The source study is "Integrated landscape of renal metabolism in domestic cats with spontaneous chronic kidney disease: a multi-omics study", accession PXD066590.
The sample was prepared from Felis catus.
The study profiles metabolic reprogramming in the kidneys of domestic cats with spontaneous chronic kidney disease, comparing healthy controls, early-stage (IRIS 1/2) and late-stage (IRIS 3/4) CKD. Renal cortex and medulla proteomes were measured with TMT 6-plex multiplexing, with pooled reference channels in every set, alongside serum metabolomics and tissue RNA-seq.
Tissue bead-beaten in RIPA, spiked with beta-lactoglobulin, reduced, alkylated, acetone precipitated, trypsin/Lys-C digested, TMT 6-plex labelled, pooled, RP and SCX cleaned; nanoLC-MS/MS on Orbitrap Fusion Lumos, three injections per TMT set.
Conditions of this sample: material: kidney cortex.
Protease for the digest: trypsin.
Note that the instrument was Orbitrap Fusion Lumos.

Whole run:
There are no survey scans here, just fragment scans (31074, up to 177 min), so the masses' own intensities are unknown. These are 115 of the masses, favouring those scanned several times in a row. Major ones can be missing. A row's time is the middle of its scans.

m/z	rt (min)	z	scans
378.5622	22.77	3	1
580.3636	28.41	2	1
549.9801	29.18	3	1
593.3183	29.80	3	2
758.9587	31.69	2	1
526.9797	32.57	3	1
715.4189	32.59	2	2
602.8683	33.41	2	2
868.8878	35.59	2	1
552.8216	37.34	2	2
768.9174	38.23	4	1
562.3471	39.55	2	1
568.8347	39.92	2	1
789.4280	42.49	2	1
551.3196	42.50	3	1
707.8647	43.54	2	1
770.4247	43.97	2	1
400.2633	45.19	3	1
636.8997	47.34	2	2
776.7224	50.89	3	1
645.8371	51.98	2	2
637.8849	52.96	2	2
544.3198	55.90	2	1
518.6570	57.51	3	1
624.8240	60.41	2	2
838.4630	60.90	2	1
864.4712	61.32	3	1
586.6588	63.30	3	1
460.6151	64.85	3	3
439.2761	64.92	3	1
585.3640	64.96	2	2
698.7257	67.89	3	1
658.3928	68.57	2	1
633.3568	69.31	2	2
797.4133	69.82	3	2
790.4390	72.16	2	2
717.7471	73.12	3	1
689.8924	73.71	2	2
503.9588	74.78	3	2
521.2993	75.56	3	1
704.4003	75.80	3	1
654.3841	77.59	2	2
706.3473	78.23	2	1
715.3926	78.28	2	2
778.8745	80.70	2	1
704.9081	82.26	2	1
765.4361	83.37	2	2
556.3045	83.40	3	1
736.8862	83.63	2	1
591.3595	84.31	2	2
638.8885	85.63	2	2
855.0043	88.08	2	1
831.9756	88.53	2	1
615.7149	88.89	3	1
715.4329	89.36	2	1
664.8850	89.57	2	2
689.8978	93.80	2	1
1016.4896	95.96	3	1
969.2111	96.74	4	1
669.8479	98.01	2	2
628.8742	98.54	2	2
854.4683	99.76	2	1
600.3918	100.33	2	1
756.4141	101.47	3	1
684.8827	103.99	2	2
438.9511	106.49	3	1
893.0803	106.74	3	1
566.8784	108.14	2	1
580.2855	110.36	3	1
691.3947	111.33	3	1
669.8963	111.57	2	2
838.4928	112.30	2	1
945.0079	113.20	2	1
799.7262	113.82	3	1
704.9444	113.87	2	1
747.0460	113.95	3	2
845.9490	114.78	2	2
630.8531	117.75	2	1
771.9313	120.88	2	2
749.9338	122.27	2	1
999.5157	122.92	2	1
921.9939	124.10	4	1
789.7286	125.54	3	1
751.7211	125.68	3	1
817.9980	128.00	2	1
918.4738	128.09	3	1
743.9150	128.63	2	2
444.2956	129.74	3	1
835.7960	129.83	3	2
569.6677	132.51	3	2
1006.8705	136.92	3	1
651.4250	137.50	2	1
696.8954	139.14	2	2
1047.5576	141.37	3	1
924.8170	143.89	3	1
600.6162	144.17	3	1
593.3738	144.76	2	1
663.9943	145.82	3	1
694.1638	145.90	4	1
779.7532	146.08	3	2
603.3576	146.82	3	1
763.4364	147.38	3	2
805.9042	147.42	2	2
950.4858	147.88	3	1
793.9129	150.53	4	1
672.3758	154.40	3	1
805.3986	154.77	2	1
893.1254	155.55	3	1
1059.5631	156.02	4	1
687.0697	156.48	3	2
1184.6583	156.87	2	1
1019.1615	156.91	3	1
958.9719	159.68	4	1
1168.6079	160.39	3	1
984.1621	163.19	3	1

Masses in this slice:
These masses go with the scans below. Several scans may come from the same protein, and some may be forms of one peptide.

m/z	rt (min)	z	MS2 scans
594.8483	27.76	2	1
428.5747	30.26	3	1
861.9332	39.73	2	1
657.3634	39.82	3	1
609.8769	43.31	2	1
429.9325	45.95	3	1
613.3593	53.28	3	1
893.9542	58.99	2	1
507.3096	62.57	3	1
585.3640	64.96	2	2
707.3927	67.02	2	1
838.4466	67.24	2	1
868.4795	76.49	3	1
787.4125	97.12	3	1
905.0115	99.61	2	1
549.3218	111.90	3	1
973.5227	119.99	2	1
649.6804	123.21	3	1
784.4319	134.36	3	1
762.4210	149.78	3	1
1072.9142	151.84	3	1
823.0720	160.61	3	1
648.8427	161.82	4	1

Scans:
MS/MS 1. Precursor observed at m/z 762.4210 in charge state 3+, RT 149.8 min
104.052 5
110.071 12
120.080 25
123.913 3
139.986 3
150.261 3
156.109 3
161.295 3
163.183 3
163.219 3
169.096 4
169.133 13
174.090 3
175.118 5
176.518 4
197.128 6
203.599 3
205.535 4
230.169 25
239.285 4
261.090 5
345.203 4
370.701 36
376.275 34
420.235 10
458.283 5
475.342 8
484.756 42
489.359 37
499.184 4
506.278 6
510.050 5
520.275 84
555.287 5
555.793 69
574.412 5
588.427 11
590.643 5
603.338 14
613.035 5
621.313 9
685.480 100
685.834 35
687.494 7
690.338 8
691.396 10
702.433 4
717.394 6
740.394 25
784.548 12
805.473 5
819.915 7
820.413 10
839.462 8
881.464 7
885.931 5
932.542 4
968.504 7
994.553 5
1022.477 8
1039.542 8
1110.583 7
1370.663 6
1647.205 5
Leading candidate: [TMT6plex]-IMEHVEAAMEMVPVLK[TMT6plex] (confidence 0.99)
Source protein: Dimethylglycine dehydrogenase (DMGDH, A0ABI7YBQ1)
Marked peaks:
Imm-M 104.052
Imm-H 110.071
internal VP-CO 169.133
internal VP 197.128
tag ion 230.169
internal ME 261.090
b4++ 370.701
y1+ 376.275
b5++ 420.235
b6++ 484.756
y2+ 489.359
b7++ 520.275
b8++ 555.793
y3+ 588.427
b3+ 603.338
b9++ 621.313
y4+ 685.480
b10++ 685.834
b4+ 740.394
y5+ 784.548
b5+ 839.462
b6+ 968.504
b7+ 1039.542
b8+ 1110.583
b10+ 1370.663

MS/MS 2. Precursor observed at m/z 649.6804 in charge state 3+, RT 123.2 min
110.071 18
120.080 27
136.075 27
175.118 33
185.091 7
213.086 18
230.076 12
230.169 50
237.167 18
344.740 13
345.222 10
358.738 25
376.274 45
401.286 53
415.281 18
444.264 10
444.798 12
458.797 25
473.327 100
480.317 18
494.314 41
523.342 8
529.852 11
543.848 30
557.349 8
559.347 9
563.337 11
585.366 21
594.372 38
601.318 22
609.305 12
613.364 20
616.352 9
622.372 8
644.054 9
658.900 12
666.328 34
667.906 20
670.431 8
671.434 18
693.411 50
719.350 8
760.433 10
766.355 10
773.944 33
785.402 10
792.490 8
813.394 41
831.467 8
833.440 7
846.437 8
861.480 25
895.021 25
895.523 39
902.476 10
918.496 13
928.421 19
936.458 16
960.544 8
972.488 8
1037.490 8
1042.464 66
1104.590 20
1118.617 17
Leading candidate: [TMT6plex]-ESYGFN[Deamidated]NIVGYPK[TMT6plex] (confidence 0.90); else [TMT6plex]-ESYGFNN[Deamidated]IVGYPK[TMT6plex] (confidence 0.05)
Source protein: Dimethylglycine dehydrogenase (DMGDH, A0ABI7YBQ1)
Marked peaks, assuming the first:
Imm-F 120.080
Imm-Y 136.075
tag ion 230.169
y2++ 237.167
y1+ 376.274
y2+ 473.327
b3+ 609.305
b4+ 666.328
y4+ 693.411
a5+ 785.402
b5+ 813.394
b6+ 928.421
b7+ 1042.464

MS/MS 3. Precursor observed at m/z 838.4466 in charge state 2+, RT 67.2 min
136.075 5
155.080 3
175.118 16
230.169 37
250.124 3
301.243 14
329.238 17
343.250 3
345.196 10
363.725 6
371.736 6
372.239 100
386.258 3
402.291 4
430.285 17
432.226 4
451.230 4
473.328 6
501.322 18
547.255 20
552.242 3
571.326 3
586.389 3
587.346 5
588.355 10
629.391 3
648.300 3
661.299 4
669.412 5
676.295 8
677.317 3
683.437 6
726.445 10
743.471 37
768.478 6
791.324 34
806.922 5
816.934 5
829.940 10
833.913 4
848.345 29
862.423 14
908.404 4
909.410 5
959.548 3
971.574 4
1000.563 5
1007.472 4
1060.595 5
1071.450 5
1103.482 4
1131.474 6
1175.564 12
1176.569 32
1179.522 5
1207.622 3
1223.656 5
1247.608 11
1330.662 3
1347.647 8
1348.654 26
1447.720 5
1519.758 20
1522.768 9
Leading candidate: [TMT6plex]-VTAPAVSGSPEFER (confidence 0.99)
Source protein: Microsomal glutathione S-transferase 2 (MGST2, A0ABI7VSE3)
Marked peaks:
y1+ 175.118
tag ion 230.169
a1+ 301.243
b1+ 329.238
a2+ 402.291
b2+ 430.285
y3+ 451.230
a3+ 473.328
b3+ 501.322
b5+ 669.412
y5+ 677.317
b6+ 768.478
y8+ 908.404
y8+ iso1 909.410
y9+ 1007.472
y11+ 1175.564
y13+ 1347.647

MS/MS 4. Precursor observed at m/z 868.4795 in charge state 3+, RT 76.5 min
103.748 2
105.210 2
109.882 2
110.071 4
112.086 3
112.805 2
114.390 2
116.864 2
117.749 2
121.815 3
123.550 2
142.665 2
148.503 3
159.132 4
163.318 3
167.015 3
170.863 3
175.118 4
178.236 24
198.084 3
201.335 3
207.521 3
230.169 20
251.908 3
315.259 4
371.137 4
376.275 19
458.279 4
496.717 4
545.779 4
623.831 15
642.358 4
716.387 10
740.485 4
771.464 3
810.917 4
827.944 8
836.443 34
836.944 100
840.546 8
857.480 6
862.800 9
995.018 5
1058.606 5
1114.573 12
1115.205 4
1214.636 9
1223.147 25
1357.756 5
Leading candidate: [TMT6plex]-LDK[TMT6plex]ENALDRAEQAEADK[TMT6plex] (confidence 0.45); else [TMT6plex]-LDK[TMT6plex]ENAIDRAEQAEADK[TMT6plex] (confidence 0.45)
Source protein: Tropomyosin 1 (TPM1, A0ABI7YWB5)
Marked peaks, assuming the first:
Imm-R-NH3 112.086
tag ion 230.169
a1+ 315.259
y1+ 376.275
b2+ 458.279
y8++ 545.779
y9++ 623.831
b11++ 857.480
precursor-NH3+++ 862.800
b5+ 1058.606
b16++ 1114.573
b8+ 1357.756

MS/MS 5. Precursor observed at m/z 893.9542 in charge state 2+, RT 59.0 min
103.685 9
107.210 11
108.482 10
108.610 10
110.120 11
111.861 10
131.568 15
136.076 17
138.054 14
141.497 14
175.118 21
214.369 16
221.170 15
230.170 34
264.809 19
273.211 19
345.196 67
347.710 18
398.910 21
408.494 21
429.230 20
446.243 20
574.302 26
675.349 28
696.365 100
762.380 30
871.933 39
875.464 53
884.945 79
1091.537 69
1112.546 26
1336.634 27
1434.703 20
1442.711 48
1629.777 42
Leading candidate: [TMT6plex]-DTQTSITDSSALYR (confidence 0.99)
Source protein: Signal recognition particle receptor subunit beta (SRPRB, A0ABI7XYM7)
Marked peaks:
Imm-Y 136.076
y1+ 175.118
tag ion 230.170
b1+ 345.196
b2+ 446.243
b3+ 574.302
b4+ 675.349
y6+ 696.365
b5+ 762.380
b6+ 875.464
precursor-H2O++ 884.945
b8+ 1091.537
y10+ 1112.546
b11+ 1336.634
y13+ 1442.711

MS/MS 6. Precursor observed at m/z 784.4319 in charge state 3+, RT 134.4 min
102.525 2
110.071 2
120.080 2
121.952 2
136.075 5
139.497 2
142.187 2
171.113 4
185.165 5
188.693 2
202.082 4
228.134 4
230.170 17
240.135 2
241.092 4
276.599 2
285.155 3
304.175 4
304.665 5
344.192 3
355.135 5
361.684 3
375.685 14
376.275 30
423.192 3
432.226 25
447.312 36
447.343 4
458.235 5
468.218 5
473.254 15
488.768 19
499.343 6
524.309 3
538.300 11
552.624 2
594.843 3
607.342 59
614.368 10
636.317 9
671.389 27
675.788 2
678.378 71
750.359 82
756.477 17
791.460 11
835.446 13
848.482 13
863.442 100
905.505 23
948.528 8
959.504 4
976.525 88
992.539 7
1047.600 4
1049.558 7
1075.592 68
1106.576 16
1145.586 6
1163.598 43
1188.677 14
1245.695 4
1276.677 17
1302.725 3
Leading candidate: [TMT6plex]-QDYNLLVIGGGSGGLAC[Carbamidomethyl]AK[TMT6plex] (confidence 0.99)
Source protein: thioredoxin-disulfide reductase (NADPH) (TXNRD2, A0ABI7ZHH9)
Marked peaks:
Imm-Y 136.075
internal IG 171.113
internal GGS 202.082
internal NL 228.134
tag ion 230.170
internal IGGG 285.155
y3++ 304.175
y1+ 376.275
y2+ 447.312
b2+ 473.254
y3+ 607.342
b3+ 636.317
y4+ 678.378
b4+ 750.359
y5+ 791.460
a5+ 835.446
y6+ 848.482
b5+ 863.442
y7+ 905.505
a6+ 948.528
b6-NH3+ 959.504
b6+ 976.525
y8+ 992.539
a7+ 1047.600
y9+ 1049.558
b7+ 1075.592
y10+ 1106.576
y11-H2O+ 1145.586
y11+ 1163.598
b8+ 1188.677
b9+ 1245.695
y12+ 1276.677
b10+ 1302.725

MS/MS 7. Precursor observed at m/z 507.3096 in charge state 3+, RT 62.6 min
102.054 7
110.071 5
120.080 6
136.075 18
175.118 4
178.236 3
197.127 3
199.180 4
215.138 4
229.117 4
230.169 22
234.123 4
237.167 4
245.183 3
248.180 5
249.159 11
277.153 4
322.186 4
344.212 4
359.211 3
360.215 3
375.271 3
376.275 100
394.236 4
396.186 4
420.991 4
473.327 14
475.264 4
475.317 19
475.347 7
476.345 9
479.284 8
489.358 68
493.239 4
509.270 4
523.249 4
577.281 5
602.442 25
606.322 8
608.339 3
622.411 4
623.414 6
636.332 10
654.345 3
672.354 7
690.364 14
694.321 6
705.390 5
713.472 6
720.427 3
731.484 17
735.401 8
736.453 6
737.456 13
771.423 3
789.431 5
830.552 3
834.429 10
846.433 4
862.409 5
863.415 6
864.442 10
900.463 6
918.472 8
Leading candidate: [TMT6plex]-LYPDAEIIK[TMT6plex] (confidence 0.95)
Source protein: Nuclear receptor binding SET domain protein 3 (NSD3, A0ABI7Y5M2)
Marked peaks:
Imm-E 102.054
Imm-Y 136.075
tag ion 230.169
y2++ 245.183
y1+ 376.275
y2+ 489.358
y3+ 602.442
y4-H2O+ 713.472
y4+ 731.484
b5-H2O+ 771.423
b5+ 789.431
b6-H2O+ 900.463
b6+ 918.472

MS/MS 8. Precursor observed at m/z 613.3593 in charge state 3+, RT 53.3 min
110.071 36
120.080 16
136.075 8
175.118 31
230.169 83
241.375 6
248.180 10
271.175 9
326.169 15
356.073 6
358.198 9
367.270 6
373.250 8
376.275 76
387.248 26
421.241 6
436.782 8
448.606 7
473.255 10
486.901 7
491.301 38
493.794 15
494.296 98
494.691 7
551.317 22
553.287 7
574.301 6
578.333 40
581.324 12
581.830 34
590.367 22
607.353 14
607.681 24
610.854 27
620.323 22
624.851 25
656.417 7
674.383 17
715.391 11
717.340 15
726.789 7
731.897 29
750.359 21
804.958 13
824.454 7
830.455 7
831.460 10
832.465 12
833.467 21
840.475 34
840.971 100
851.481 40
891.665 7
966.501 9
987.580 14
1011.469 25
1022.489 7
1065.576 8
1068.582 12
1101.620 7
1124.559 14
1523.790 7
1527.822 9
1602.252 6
Leading candidate: [TMT6plex]-GK[TMT6plex]EVDNFVDK[TMT6plex] (confidence 0.99)
Source protein: Coatomer subunit delta (ARCN1, A0ABI8ACA0)
Marked peaks:
Imm-F 120.080
tag ion 230.169
y1+ 376.275
b3++ 387.248
b4++ 436.782
y2+ 491.301
b5++ 494.296
b6++ 551.317
y3+ 590.367
precursor-H2O+++ 607.353
precursor-NH3+++ 607.681
b7++ 624.851
b8++ 674.383
b9++ 731.897
y5-H2O+ 833.467
y5+ 851.481
y6+ 966.501
b5+ 987.580
y7+ 1065.576
b6+ 1101.620

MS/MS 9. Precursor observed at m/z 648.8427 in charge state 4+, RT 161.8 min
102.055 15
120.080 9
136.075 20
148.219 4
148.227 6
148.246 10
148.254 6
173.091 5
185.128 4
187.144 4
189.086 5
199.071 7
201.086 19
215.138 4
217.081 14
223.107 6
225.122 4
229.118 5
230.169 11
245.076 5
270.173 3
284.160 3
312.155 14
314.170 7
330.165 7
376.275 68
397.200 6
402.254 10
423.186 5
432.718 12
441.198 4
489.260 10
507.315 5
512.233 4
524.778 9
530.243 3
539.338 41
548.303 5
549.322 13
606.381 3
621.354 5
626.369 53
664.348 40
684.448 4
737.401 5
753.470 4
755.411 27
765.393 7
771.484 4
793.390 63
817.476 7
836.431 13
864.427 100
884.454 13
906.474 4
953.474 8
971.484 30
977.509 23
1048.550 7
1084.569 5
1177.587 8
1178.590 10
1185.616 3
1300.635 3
Leading candidate: [TMT6plex]-VLLESMVDAAEDLC[Carbamidomethyl]PNVMK[TMT6plex] (confidence 0.90)
Source protein: Capping protein regulator and myosin 1 linker 1 (CARMIL1, A0ABI7YL61)
Marked peaks:
Imm-E 102.055
tag ion 230.169
y1+ 376.275
y6++ 489.260
y2+ 507.315
y3+ 606.381
b4+ 684.448
b5-H2O+ 753.470
b5+ 771.484
y5+ 817.476
y6+ 977.509

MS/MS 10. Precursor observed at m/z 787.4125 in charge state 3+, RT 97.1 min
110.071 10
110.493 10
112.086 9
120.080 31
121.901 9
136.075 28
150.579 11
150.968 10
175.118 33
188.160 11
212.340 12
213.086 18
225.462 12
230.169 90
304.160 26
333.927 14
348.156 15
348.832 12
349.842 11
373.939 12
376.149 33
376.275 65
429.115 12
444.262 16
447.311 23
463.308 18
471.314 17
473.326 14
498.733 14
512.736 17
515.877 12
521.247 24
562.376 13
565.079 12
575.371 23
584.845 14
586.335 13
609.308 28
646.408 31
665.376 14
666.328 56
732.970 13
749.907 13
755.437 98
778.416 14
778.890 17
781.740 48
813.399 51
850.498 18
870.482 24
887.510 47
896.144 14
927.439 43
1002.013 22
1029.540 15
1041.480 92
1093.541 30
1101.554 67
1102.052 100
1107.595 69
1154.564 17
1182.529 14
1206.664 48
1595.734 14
Against scan 2, the neutral mass is about 413.20 Da heavier. Recurring here: that scan's b3+, b4+ and b5+.
Leading candidate: [TMT6plex]-ESYGFNNIVGYPK[TMT6plex]EER (confidence 0.99)
Source protein: Dimethylglycine dehydrogenase (DMGDH, A0ABI7YBQ1)
Marked peaks:
Imm-R-NH3 112.086
Imm-F 120.080
Imm-Y 136.075
y1+ 175.118
tag ion 230.169
y2+ 304.160
y5++ 444.262
b3+ 609.308
b4+ 666.328
precursor-NH3+++ 781.740
b5+ 813.399
y5-NH3+ 870.482
y5+ 887.510
b6+ 927.439
b7+ 1041.480
y7+ 1107.595
b8+ 1154.564
y8+ 1206.664

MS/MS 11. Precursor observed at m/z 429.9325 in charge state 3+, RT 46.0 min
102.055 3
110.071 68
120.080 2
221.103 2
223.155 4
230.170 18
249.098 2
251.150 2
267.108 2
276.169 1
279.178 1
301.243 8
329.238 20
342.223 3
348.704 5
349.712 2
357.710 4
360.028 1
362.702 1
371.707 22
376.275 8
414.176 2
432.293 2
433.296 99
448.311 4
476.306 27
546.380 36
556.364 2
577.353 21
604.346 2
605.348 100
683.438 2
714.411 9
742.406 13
Leading candidate: [TMT6plex]-VFEHIGK[TMT6plex] (confidence 0.99)
Source protein: Catalase (CAT, A0ABI7Z787)
Marked peaks:
Imm-E 102.055
Imm-H 110.071
Imm-F 120.080
internal HI-CO 223.155
tag ion 230.170
internal EH-H2O 249.098
internal HI 251.150
internal EH 267.108
a1+ 301.243
b1+ 329.238
y4++ 342.223
b4-H2O++ 362.702
b4++ 371.707
y1+ 376.275
internal FEH 414.176
y2+ 433.296
a2+ 448.311
b2+ 476.306
y3+ 546.380
a3+ 577.353
b3+ 605.348
y4+ 683.438
a4+ 714.411
b4+ 742.406

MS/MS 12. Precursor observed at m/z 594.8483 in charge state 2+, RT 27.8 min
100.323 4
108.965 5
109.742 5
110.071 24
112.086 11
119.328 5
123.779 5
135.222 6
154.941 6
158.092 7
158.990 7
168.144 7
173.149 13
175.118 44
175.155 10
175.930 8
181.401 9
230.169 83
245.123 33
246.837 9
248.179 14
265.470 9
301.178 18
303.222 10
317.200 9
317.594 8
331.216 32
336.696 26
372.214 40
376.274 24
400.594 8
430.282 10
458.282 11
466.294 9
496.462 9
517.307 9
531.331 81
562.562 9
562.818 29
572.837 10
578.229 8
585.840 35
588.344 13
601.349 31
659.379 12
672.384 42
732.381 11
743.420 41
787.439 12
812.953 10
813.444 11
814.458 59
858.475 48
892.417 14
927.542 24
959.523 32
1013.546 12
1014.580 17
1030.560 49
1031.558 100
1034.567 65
Leading candidate: [TMT6plex]-TAQAAAALSR (confidence 0.99)
Source protein: Galactokinase 1 (GALK1, A0ABI8ADP9)
Marked peaks:
Imm-R-NH3 112.086
y1-NH3+ 158.092
y1+ 175.118
tag ion 230.169
y2-NH3+ 245.123
a1+ 303.222
b1+ 331.216
y5+ 517.307
precursor-H2O++ 585.840
y6+ 588.344
b4+ 601.349
y7+ 659.379
b5+ 672.384
b6+ 743.420
y8+ 787.439
b7+ 814.458
y9+ 858.475
b8+ 927.542
b9+ 1014.580

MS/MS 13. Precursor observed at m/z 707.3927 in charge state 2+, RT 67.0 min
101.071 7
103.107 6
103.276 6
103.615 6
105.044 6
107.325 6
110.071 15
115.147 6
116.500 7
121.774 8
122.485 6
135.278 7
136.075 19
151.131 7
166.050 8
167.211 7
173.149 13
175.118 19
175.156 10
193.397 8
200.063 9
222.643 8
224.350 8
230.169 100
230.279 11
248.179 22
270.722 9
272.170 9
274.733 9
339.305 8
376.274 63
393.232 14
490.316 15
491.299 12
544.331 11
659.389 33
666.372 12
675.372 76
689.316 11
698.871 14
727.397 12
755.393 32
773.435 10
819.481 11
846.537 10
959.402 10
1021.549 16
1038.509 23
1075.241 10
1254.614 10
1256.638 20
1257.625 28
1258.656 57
Leading candidate: [TMT6plex]-YTFNPADK[TMT6plex] (confidence 0.98)
Source protein: Pepsin A (LOC101080826, A0ABI7YDI5)
Marked peaks:
Imm-Y 136.075
tag ion 230.169
y1+ 376.274
b1+ 393.232
y2+ 491.299
y3-H2O+ 544.331
y4+ 659.389
precursor-NH3++ 698.871
a4+ 727.397
b4+ 755.393
y5+ 773.435
y7+ 1021.549
b7+ 1038.509

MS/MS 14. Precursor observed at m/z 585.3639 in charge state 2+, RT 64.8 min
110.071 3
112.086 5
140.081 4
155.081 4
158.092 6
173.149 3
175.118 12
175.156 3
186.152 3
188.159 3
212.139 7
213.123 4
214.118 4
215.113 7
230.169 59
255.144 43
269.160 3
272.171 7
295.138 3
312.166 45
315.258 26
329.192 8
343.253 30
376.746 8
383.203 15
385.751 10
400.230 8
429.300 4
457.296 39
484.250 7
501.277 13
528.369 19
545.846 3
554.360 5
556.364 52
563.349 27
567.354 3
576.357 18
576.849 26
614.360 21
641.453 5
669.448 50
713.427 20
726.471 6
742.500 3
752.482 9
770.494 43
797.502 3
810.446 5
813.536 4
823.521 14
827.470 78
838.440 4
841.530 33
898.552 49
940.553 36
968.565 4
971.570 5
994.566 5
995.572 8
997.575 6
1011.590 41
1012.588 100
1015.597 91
Leading candidate: [TMT6plex]-LNVITAGPR (confidence 0.99)
Source protein: Catalase (CAT, A0ABI7Z787)
Marked peaks:
Imm-R-NH3 112.086
internal GP 155.081
y1-NH3+ 158.092
y1+ 175.118
internal NV 214.118
tag ion 230.169
y2-NH3+ 255.144
y2+ 272.171
y3-NH3+ 312.166
a1+ 315.258
y3+ 329.192
b1+ 343.253
y4-NH3+ 383.203
y4+ 400.230
a2+ 429.300
b2+ 457.296
y5-NH3+ 484.250
y5+ 501.277
a3+ 528.369
b3+ 556.364
precursor-H2O++ 576.357
precursor-NH3++ 576.849
y6+ 614.360
a4+ 641.453
b4+ 669.448
y7+ 713.427
a5+ 742.500
b5-H2O+ 752.482
b5+ 770.494
y8-NH3+ 810.446
a6+ 813.536
b6-H2O+ 823.521
y8+ 827.470
b6+ 841.530
b7+ 898.552

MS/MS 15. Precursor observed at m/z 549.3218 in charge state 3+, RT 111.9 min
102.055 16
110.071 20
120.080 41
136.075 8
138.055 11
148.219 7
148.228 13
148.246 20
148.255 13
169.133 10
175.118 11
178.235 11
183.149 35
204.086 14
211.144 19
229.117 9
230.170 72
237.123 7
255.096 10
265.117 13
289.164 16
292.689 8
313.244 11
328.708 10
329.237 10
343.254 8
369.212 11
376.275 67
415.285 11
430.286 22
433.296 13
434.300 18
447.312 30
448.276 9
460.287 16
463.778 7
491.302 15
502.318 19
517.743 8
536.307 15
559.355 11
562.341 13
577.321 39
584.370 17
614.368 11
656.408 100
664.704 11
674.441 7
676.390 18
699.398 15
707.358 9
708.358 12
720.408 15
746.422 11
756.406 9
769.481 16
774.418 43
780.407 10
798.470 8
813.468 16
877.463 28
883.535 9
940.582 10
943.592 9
Leading candidate: [TMT6plex]-SLM[Oxidation]VSNIPVTAIR (confidence 0.99)
Source protein: Dimethylglycine dehydrogenase (DMGDH, A0ABI7YBQ1)
Marked peaks:
y1+ 175.118
tag ion 230.170
y6++ 328.708
internal PVTA 369.212
b2+ 430.286
y4+ 460.287
y5+ 559.355
b3+ 577.321
y6+ 656.408
b4+ 676.390
b6-CH4SO+ 813.468
b6+ 877.463
y8+ 883.535

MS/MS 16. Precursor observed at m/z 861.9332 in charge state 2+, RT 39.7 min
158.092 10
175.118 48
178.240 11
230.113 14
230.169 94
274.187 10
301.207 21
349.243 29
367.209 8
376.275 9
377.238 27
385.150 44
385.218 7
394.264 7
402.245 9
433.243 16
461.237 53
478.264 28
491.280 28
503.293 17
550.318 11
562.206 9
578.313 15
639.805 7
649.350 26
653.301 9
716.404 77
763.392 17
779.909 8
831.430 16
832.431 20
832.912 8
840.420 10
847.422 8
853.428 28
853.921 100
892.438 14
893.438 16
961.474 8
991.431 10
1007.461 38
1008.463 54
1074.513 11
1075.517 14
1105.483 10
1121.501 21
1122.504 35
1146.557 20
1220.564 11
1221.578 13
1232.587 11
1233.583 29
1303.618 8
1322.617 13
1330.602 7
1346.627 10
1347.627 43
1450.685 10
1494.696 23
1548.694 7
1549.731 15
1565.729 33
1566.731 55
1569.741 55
Leading candidate: [TMT6plex]-FNSANEDNVTQVR (confidence 0.99)
Source protein: Catalase (CAT, A0ABI7Z787)
Marked peaks:
y1-NH3+ 158.092
y1+ 175.118
tag ion 230.169
y2+ 274.187
a1+ 349.243
b1+ 377.238
y3-NH3+ 385.218
y3+ 402.245
b2+ 491.280
y4+ 503.293
a3+ 550.318
b3+ 578.313
b4+ 649.350
y6+ 716.404
b5+ 763.392
y7+ 831.430
b6+ 892.438
b6+ iso1 893.438
b7+ 1007.461
y9+ 1074.513
y9+ iso1 1075.517
b8+ 1121.501
b9+ 1220.564
b9+ iso1 1221.578
y11+ 1232.587
b10-H2O+ 1303.618
y12+ 1346.627

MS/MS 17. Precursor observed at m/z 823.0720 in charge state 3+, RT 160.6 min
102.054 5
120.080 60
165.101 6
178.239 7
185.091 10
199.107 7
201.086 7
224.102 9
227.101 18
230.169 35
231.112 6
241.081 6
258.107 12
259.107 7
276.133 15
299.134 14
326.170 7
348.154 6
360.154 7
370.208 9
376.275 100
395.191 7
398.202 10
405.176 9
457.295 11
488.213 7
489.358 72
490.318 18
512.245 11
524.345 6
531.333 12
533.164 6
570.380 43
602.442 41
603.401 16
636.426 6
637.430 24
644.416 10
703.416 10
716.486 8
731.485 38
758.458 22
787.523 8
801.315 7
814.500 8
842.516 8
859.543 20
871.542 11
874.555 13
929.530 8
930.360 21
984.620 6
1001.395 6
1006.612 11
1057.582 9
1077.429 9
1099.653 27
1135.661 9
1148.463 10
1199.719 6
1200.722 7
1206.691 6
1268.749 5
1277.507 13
Leading candidate: [Acetyl]-AAPSGGVNC[Carbamidomethyl]EEFAEFQELLK[TMT6plex] (confidence 0.90)
Source protein: Protein MIX23 (MIX23, A0ABI7YVM6)
Marked peaks:
Imm-E 102.054
Imm-F 120.080
b2+ 185.091
tag ion 230.169
internal PSGG 299.134
internal EFA 348.154
y1+ 376.275
internal PSGGV 398.202
internal EFQ 405.176
y2+ 489.358
internal PSGGVN 512.245
internal NC[Carbamidomethyl]EE 533.164
y3+ 602.442
y4+ 731.485
y5-NH3+ 842.516
y5+ 859.543
y6+ 1006.612
y7+ 1135.661
y8+ 1206.691

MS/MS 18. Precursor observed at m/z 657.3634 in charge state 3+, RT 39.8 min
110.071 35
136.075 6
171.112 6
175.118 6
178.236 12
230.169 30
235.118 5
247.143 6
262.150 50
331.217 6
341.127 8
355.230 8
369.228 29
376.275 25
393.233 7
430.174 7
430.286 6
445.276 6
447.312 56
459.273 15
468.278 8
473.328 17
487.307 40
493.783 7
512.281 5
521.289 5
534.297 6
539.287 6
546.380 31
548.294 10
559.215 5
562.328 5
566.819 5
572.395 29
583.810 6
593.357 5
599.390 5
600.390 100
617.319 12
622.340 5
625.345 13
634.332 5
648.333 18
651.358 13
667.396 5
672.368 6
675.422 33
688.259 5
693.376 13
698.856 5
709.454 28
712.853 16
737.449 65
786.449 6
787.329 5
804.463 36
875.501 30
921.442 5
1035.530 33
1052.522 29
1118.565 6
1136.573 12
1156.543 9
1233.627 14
Leading candidate: [TMT6plex]-TVGIHPTC[Carbamidomethyl]AEEVAK[TMT6plex] (confidence 0.99)
Source protein: thioredoxin-disulfide reductase (NADPH) (TXNRD2, A0ABI7ZHH9)
Marked peaks:
Imm-H 110.071
internal GI 171.112
tag ion 230.169
internal HP 235.118
b1+ 331.217
b5++ 369.228
y1+ 376.275
internal PTC[Carbamidomethyl]A 430.174
b2+ 430.286
y2+ 447.312
b7-H2O++ 459.273
b7++ 468.278
b3+ 487.307
b8-H2O++ 539.287
y3+ 546.380
b8++ 548.294
internal PTC[Carbamidomethyl]AE 559.215
a4+ 572.395
b9++ 583.810
b4+ 600.390
y9++ 617.319
b10++ 648.333
precursor-H2O+++ 651.358
y4+ 675.422
internal PTC[Carbamidomethyl]AEE 688.259
a5+ 709.454
b11++ 712.853
b5+ 737.449
y5-H2O+ 786.449
y5+ 804.463
y6+ 875.501
y7+ 1035.530
y8-H2O+ 1118.565
y8+ 1136.573
y9+ 1233.627

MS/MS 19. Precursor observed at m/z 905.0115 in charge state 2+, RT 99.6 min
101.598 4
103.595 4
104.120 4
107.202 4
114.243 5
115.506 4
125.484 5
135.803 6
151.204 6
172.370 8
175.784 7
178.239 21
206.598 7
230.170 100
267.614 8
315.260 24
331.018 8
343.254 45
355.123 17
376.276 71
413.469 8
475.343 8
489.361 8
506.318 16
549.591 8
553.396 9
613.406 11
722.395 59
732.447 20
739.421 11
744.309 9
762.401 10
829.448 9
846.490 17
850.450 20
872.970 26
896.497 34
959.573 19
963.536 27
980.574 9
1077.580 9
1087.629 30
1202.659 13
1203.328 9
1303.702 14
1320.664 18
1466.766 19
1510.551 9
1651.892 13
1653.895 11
Leading candidate: [TMT6plex]-IYTDQLNNEIK[TMT6plex] (confidence 0.99)
Source protein: AIG1-type G domain-containing protein (LOC123384081, A0ABI8AAK3)
Marked peaks:
tag ion 230.170
a1+ 315.260
b1+ 343.254
y1+ 376.276
y2+ 489.361
b2+ 506.318
b4+ 722.395
y4+ 732.447
y5+ 846.490
b5+ 850.450
precursor-NH3++ 896.497
y6+ 959.573
b6+ 963.536
b7+ 1077.580
y7+ 1087.629
y8+ 1202.659
y9+ 1303.702
b9+ 1320.664
y10+ 1466.766

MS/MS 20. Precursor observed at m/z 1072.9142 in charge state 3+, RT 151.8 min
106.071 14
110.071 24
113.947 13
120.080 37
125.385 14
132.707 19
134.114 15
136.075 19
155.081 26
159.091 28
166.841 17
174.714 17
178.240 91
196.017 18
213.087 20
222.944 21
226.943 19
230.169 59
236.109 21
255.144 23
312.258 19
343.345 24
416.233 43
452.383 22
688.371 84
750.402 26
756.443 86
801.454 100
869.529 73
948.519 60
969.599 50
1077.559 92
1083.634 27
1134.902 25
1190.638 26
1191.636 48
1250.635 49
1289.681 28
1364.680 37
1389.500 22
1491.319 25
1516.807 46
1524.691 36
Leading candidate: [TMT6plex]-ADIINIVN[Deamidated]GPITYSPDILPMVGPHQGVR (confidence 0.80)
Source protein: Dimethylglycine dehydrogenase (DMGDH, A0ABI7YBQ1), if the peptide is right
Marked peaks:
Imm-H 110.071
Imm-Y 136.075
tag ion 230.169
b2+ 416.233
y7+ 750.402
b5+ 756.443
b6+ 869.529
y10+ 1077.559
b8+ 1083.634
y11+ 1190.638

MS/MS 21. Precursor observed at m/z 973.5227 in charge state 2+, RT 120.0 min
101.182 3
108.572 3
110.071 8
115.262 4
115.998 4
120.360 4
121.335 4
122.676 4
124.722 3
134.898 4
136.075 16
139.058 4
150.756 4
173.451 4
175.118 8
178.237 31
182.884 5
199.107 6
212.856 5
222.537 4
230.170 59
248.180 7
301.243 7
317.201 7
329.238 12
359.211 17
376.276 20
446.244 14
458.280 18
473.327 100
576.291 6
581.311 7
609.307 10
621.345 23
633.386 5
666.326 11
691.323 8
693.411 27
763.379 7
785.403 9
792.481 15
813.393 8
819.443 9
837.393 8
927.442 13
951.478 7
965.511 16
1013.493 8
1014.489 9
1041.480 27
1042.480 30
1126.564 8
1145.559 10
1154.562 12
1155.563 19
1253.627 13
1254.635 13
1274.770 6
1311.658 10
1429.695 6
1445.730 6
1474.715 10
Against scan 2, this peptide measures about 0.99 Da lighter. Recurring here: that scan's b3+, b4+, b5+, y1+, y2+ and y4+. Shifted by that mass: that scan's b6+ to 927.442, b7+ to 1041.480.
Leading candidate: [TMT6plex]-ESYGFNNIVGYPK[TMT6plex] (confidence 0.99)
Source protein: Dimethylglycine dehydrogenase (DMGDH, A0ABI7YBQ1)
Marked peaks:
Imm-Y 136.075
tag ion 230.170
b1+ 359.211
y1+ 376.276
b2+ 446.244
y2+ 473.327
a3+ 581.311
b3+ 609.307
b4+ 666.326
y4+ 693.411
a5+ 785.403
y5+ 792.481
b5+ 813.393
b6+ 927.442
a7+ 1013.493
a7+ iso1 1014.489
b7+ 1041.480
b7+ iso1 1042.480
a8+ 1126.564
b8+ 1154.562
b9+ 1253.627
b9+ iso1 1254.635

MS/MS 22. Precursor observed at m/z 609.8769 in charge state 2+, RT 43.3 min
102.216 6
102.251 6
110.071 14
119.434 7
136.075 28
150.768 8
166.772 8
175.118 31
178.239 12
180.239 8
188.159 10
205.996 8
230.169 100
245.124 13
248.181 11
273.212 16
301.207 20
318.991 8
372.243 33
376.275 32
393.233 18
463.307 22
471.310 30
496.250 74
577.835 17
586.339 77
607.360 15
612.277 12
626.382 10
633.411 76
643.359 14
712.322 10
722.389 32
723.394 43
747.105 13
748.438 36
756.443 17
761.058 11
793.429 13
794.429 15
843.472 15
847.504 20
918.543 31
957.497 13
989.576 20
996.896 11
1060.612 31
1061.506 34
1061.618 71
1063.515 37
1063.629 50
Leading candidate: [TMT6plex]-AAVDGLSK[TMT6plex] (confidence 0.99)
Source protein: Aminoacyl tRNA synthase complex-interacting multifunctional protein 2 (AIMP2, A0ABI7WM67)
Marked peaks:
tag ion 230.169
a1+ 273.212
b1+ 301.207
b2+ 372.243
y1+ 376.275
y2+ 463.307
b3+ 471.310
b4+ 586.339
y4+ 633.411
b5+ 643.359
y5+ 748.438
b6+ 756.443
b7+ 843.472
y6+ 847.504
y7+ 918.543

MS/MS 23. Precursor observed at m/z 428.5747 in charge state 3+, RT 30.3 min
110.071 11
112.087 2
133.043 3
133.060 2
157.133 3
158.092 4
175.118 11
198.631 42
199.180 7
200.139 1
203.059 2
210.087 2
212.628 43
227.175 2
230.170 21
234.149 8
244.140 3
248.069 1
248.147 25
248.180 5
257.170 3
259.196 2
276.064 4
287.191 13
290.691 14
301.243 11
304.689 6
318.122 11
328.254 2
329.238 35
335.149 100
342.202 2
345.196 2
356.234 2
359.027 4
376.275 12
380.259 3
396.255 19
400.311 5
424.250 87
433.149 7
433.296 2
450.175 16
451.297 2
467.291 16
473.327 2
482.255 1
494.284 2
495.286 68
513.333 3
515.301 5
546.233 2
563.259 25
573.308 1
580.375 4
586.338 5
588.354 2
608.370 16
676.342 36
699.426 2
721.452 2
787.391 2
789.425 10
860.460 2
Leading candidate: [TMT6plex]-GHALLIDC[Carbamidomethyl]R (confidence 0.99)
Source protein: Galactokinase 1 (GALK1, A0ABI8ADP9)
Marked peaks:
Imm-H 110.071
Imm-R-NH3 112.087
Imm-C(cam) 133.043
y1-NH3+ 158.092
y1+ 175.118
internal LL-CO 199.180
b2++ 212.628
internal LL 227.175
tag ion 230.170
internal DC[Carbamidomethyl]-CO 248.069
b3++ 248.147
a1+ 259.196
internal DC[Carbamidomethyl] 276.064
b1+ 287.191
b4++ 304.689
y2-NH3+ 318.122
y2+ 335.149
internal LID 342.202
a2+ 396.255
b2+ 424.250
y3-NH3+ 433.149
y3+ 450.175
a3+ 467.291
b3+ 495.286
y4-NH3+ 546.233
y4+ 563.259
a4+ 580.375
b4+ 608.370
y5+ 676.342
b5+ 721.452
y6+ 789.425
y7+ 860.460

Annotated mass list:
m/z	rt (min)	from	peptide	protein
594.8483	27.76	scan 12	[TMT6plex]-TAQAAAALSR	GALK1
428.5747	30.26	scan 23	[TMT6plex]-GHALLIDC[Carbamidomethyl]R	GALK1
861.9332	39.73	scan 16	[TMT6plex]-FNSANEDNVTQVR	CAT
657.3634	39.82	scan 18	[TMT6plex]-TVGIHPTC[Carbamidomethyl]AEEVAK[TMT6plex]	TXNRD2
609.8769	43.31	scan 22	[TMT6plex]-AAVDGLSK[TMT6plex]	AIMP2
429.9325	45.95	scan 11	[TMT6plex]-VFEHIGK[TMT6plex]	CAT
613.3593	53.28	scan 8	[TMT6plex]-GK[TMT6plex]EVDNFVDK[TMT6plex]	ARCN1
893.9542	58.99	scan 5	[TMT6plex]-DTQTSITDSSALYR	SRPRB
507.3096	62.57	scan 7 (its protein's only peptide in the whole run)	[TMT6plex]-LYPDAEIIK[TMT6plex]	NSD3 (rests on one peptide)
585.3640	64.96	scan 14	[TMT6plex]-LNVITAGPR	CAT
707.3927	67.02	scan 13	[TMT6plex]-YTFNPADK[TMT6plex]	Pepsin A (A0ABI7YDI5)
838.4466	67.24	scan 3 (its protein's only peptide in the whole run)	[TMT6plex]-VTAPAVSGSPEFER	MGST2 (rests on one peptide)
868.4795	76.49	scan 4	[TMT6plex]-LDK[TMT6plex]ENALDRAEQAEADK[TMT6plex] (I or L uncertain)	TPM1
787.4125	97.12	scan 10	[TMT6plex]-ESYGFNNIVGYPK[TMT6plex]EER	DMGDH
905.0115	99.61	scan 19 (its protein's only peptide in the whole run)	[TMT6plex]-IYTDQLNNEIK[TMT6plex]	AIG1-type G domain-containing protein (A0ABI8AAK3) (rests on one peptide)
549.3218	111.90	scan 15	[TMT6plex]-SLM[Oxidation]VSNIPVTAIR	DMGDH
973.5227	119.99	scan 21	[TMT6plex]-ESYGFNNIVGYPK[TMT6plex]	DMGDH
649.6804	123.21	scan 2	[TMT6plex]-ESYGFN[Deamidated]NIVGYPK[TMT6plex] (site uncertain)	DMGDH
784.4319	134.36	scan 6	[TMT6plex]-QDYNLLVIGGGSGGLAC[Carbamidomethyl]AK[TMT6plex]	TXNRD2
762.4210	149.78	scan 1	[TMT6plex]-IMEHVEAAMEMVPVLK[TMT6plex]	DMGDH
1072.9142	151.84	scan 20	[TMT6plex]-ADIINIVN[Deamidated]GPITYSPDILPMVGPHQGVR (uncertain)	DMGDH, if the peptide is right
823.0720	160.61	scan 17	[Acetyl]-AAPSGGVNC[Carbamidomethyl]EEFAEFQELLK[TMT6plex]	MIX23
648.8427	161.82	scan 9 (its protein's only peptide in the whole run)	[TMT6plex]-VLLESMVDAAEDLC[Carbamidomethyl]PNVMK[TMT6plex]	CARMIL1 (rests on one peptide)

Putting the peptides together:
- Scans 1, 2, 10, 15 and 21: 4 peptides of Dimethylglycine dehydrogenase (DMGDH, A0ABI7YBQ1). These scans cover residues 343-358, 445-460 and 659-671 of its 864 residues. Scan 20 may belong here too.
- Scans 6 and 18: 2 peptides of thioredoxin-disulfide reductase (NADPH) (TXNRD2, A0ABI7ZHH9). These scans cover residues 14-32 and 469-482 of its 498 residues.
- Scans 11, 14 and 16: 3 peptides of Catalase (CAT, A0ABI7Z787). These scans cover residues 89-97, 149-155 and 482-494 of its 577 residues.
- Scans 12 and 23: 2 peptides of Galactokinase 1 (GALK1, A0ABI8ADP9). These scans cover residues 349-357 and 441-450 of its 604 residues.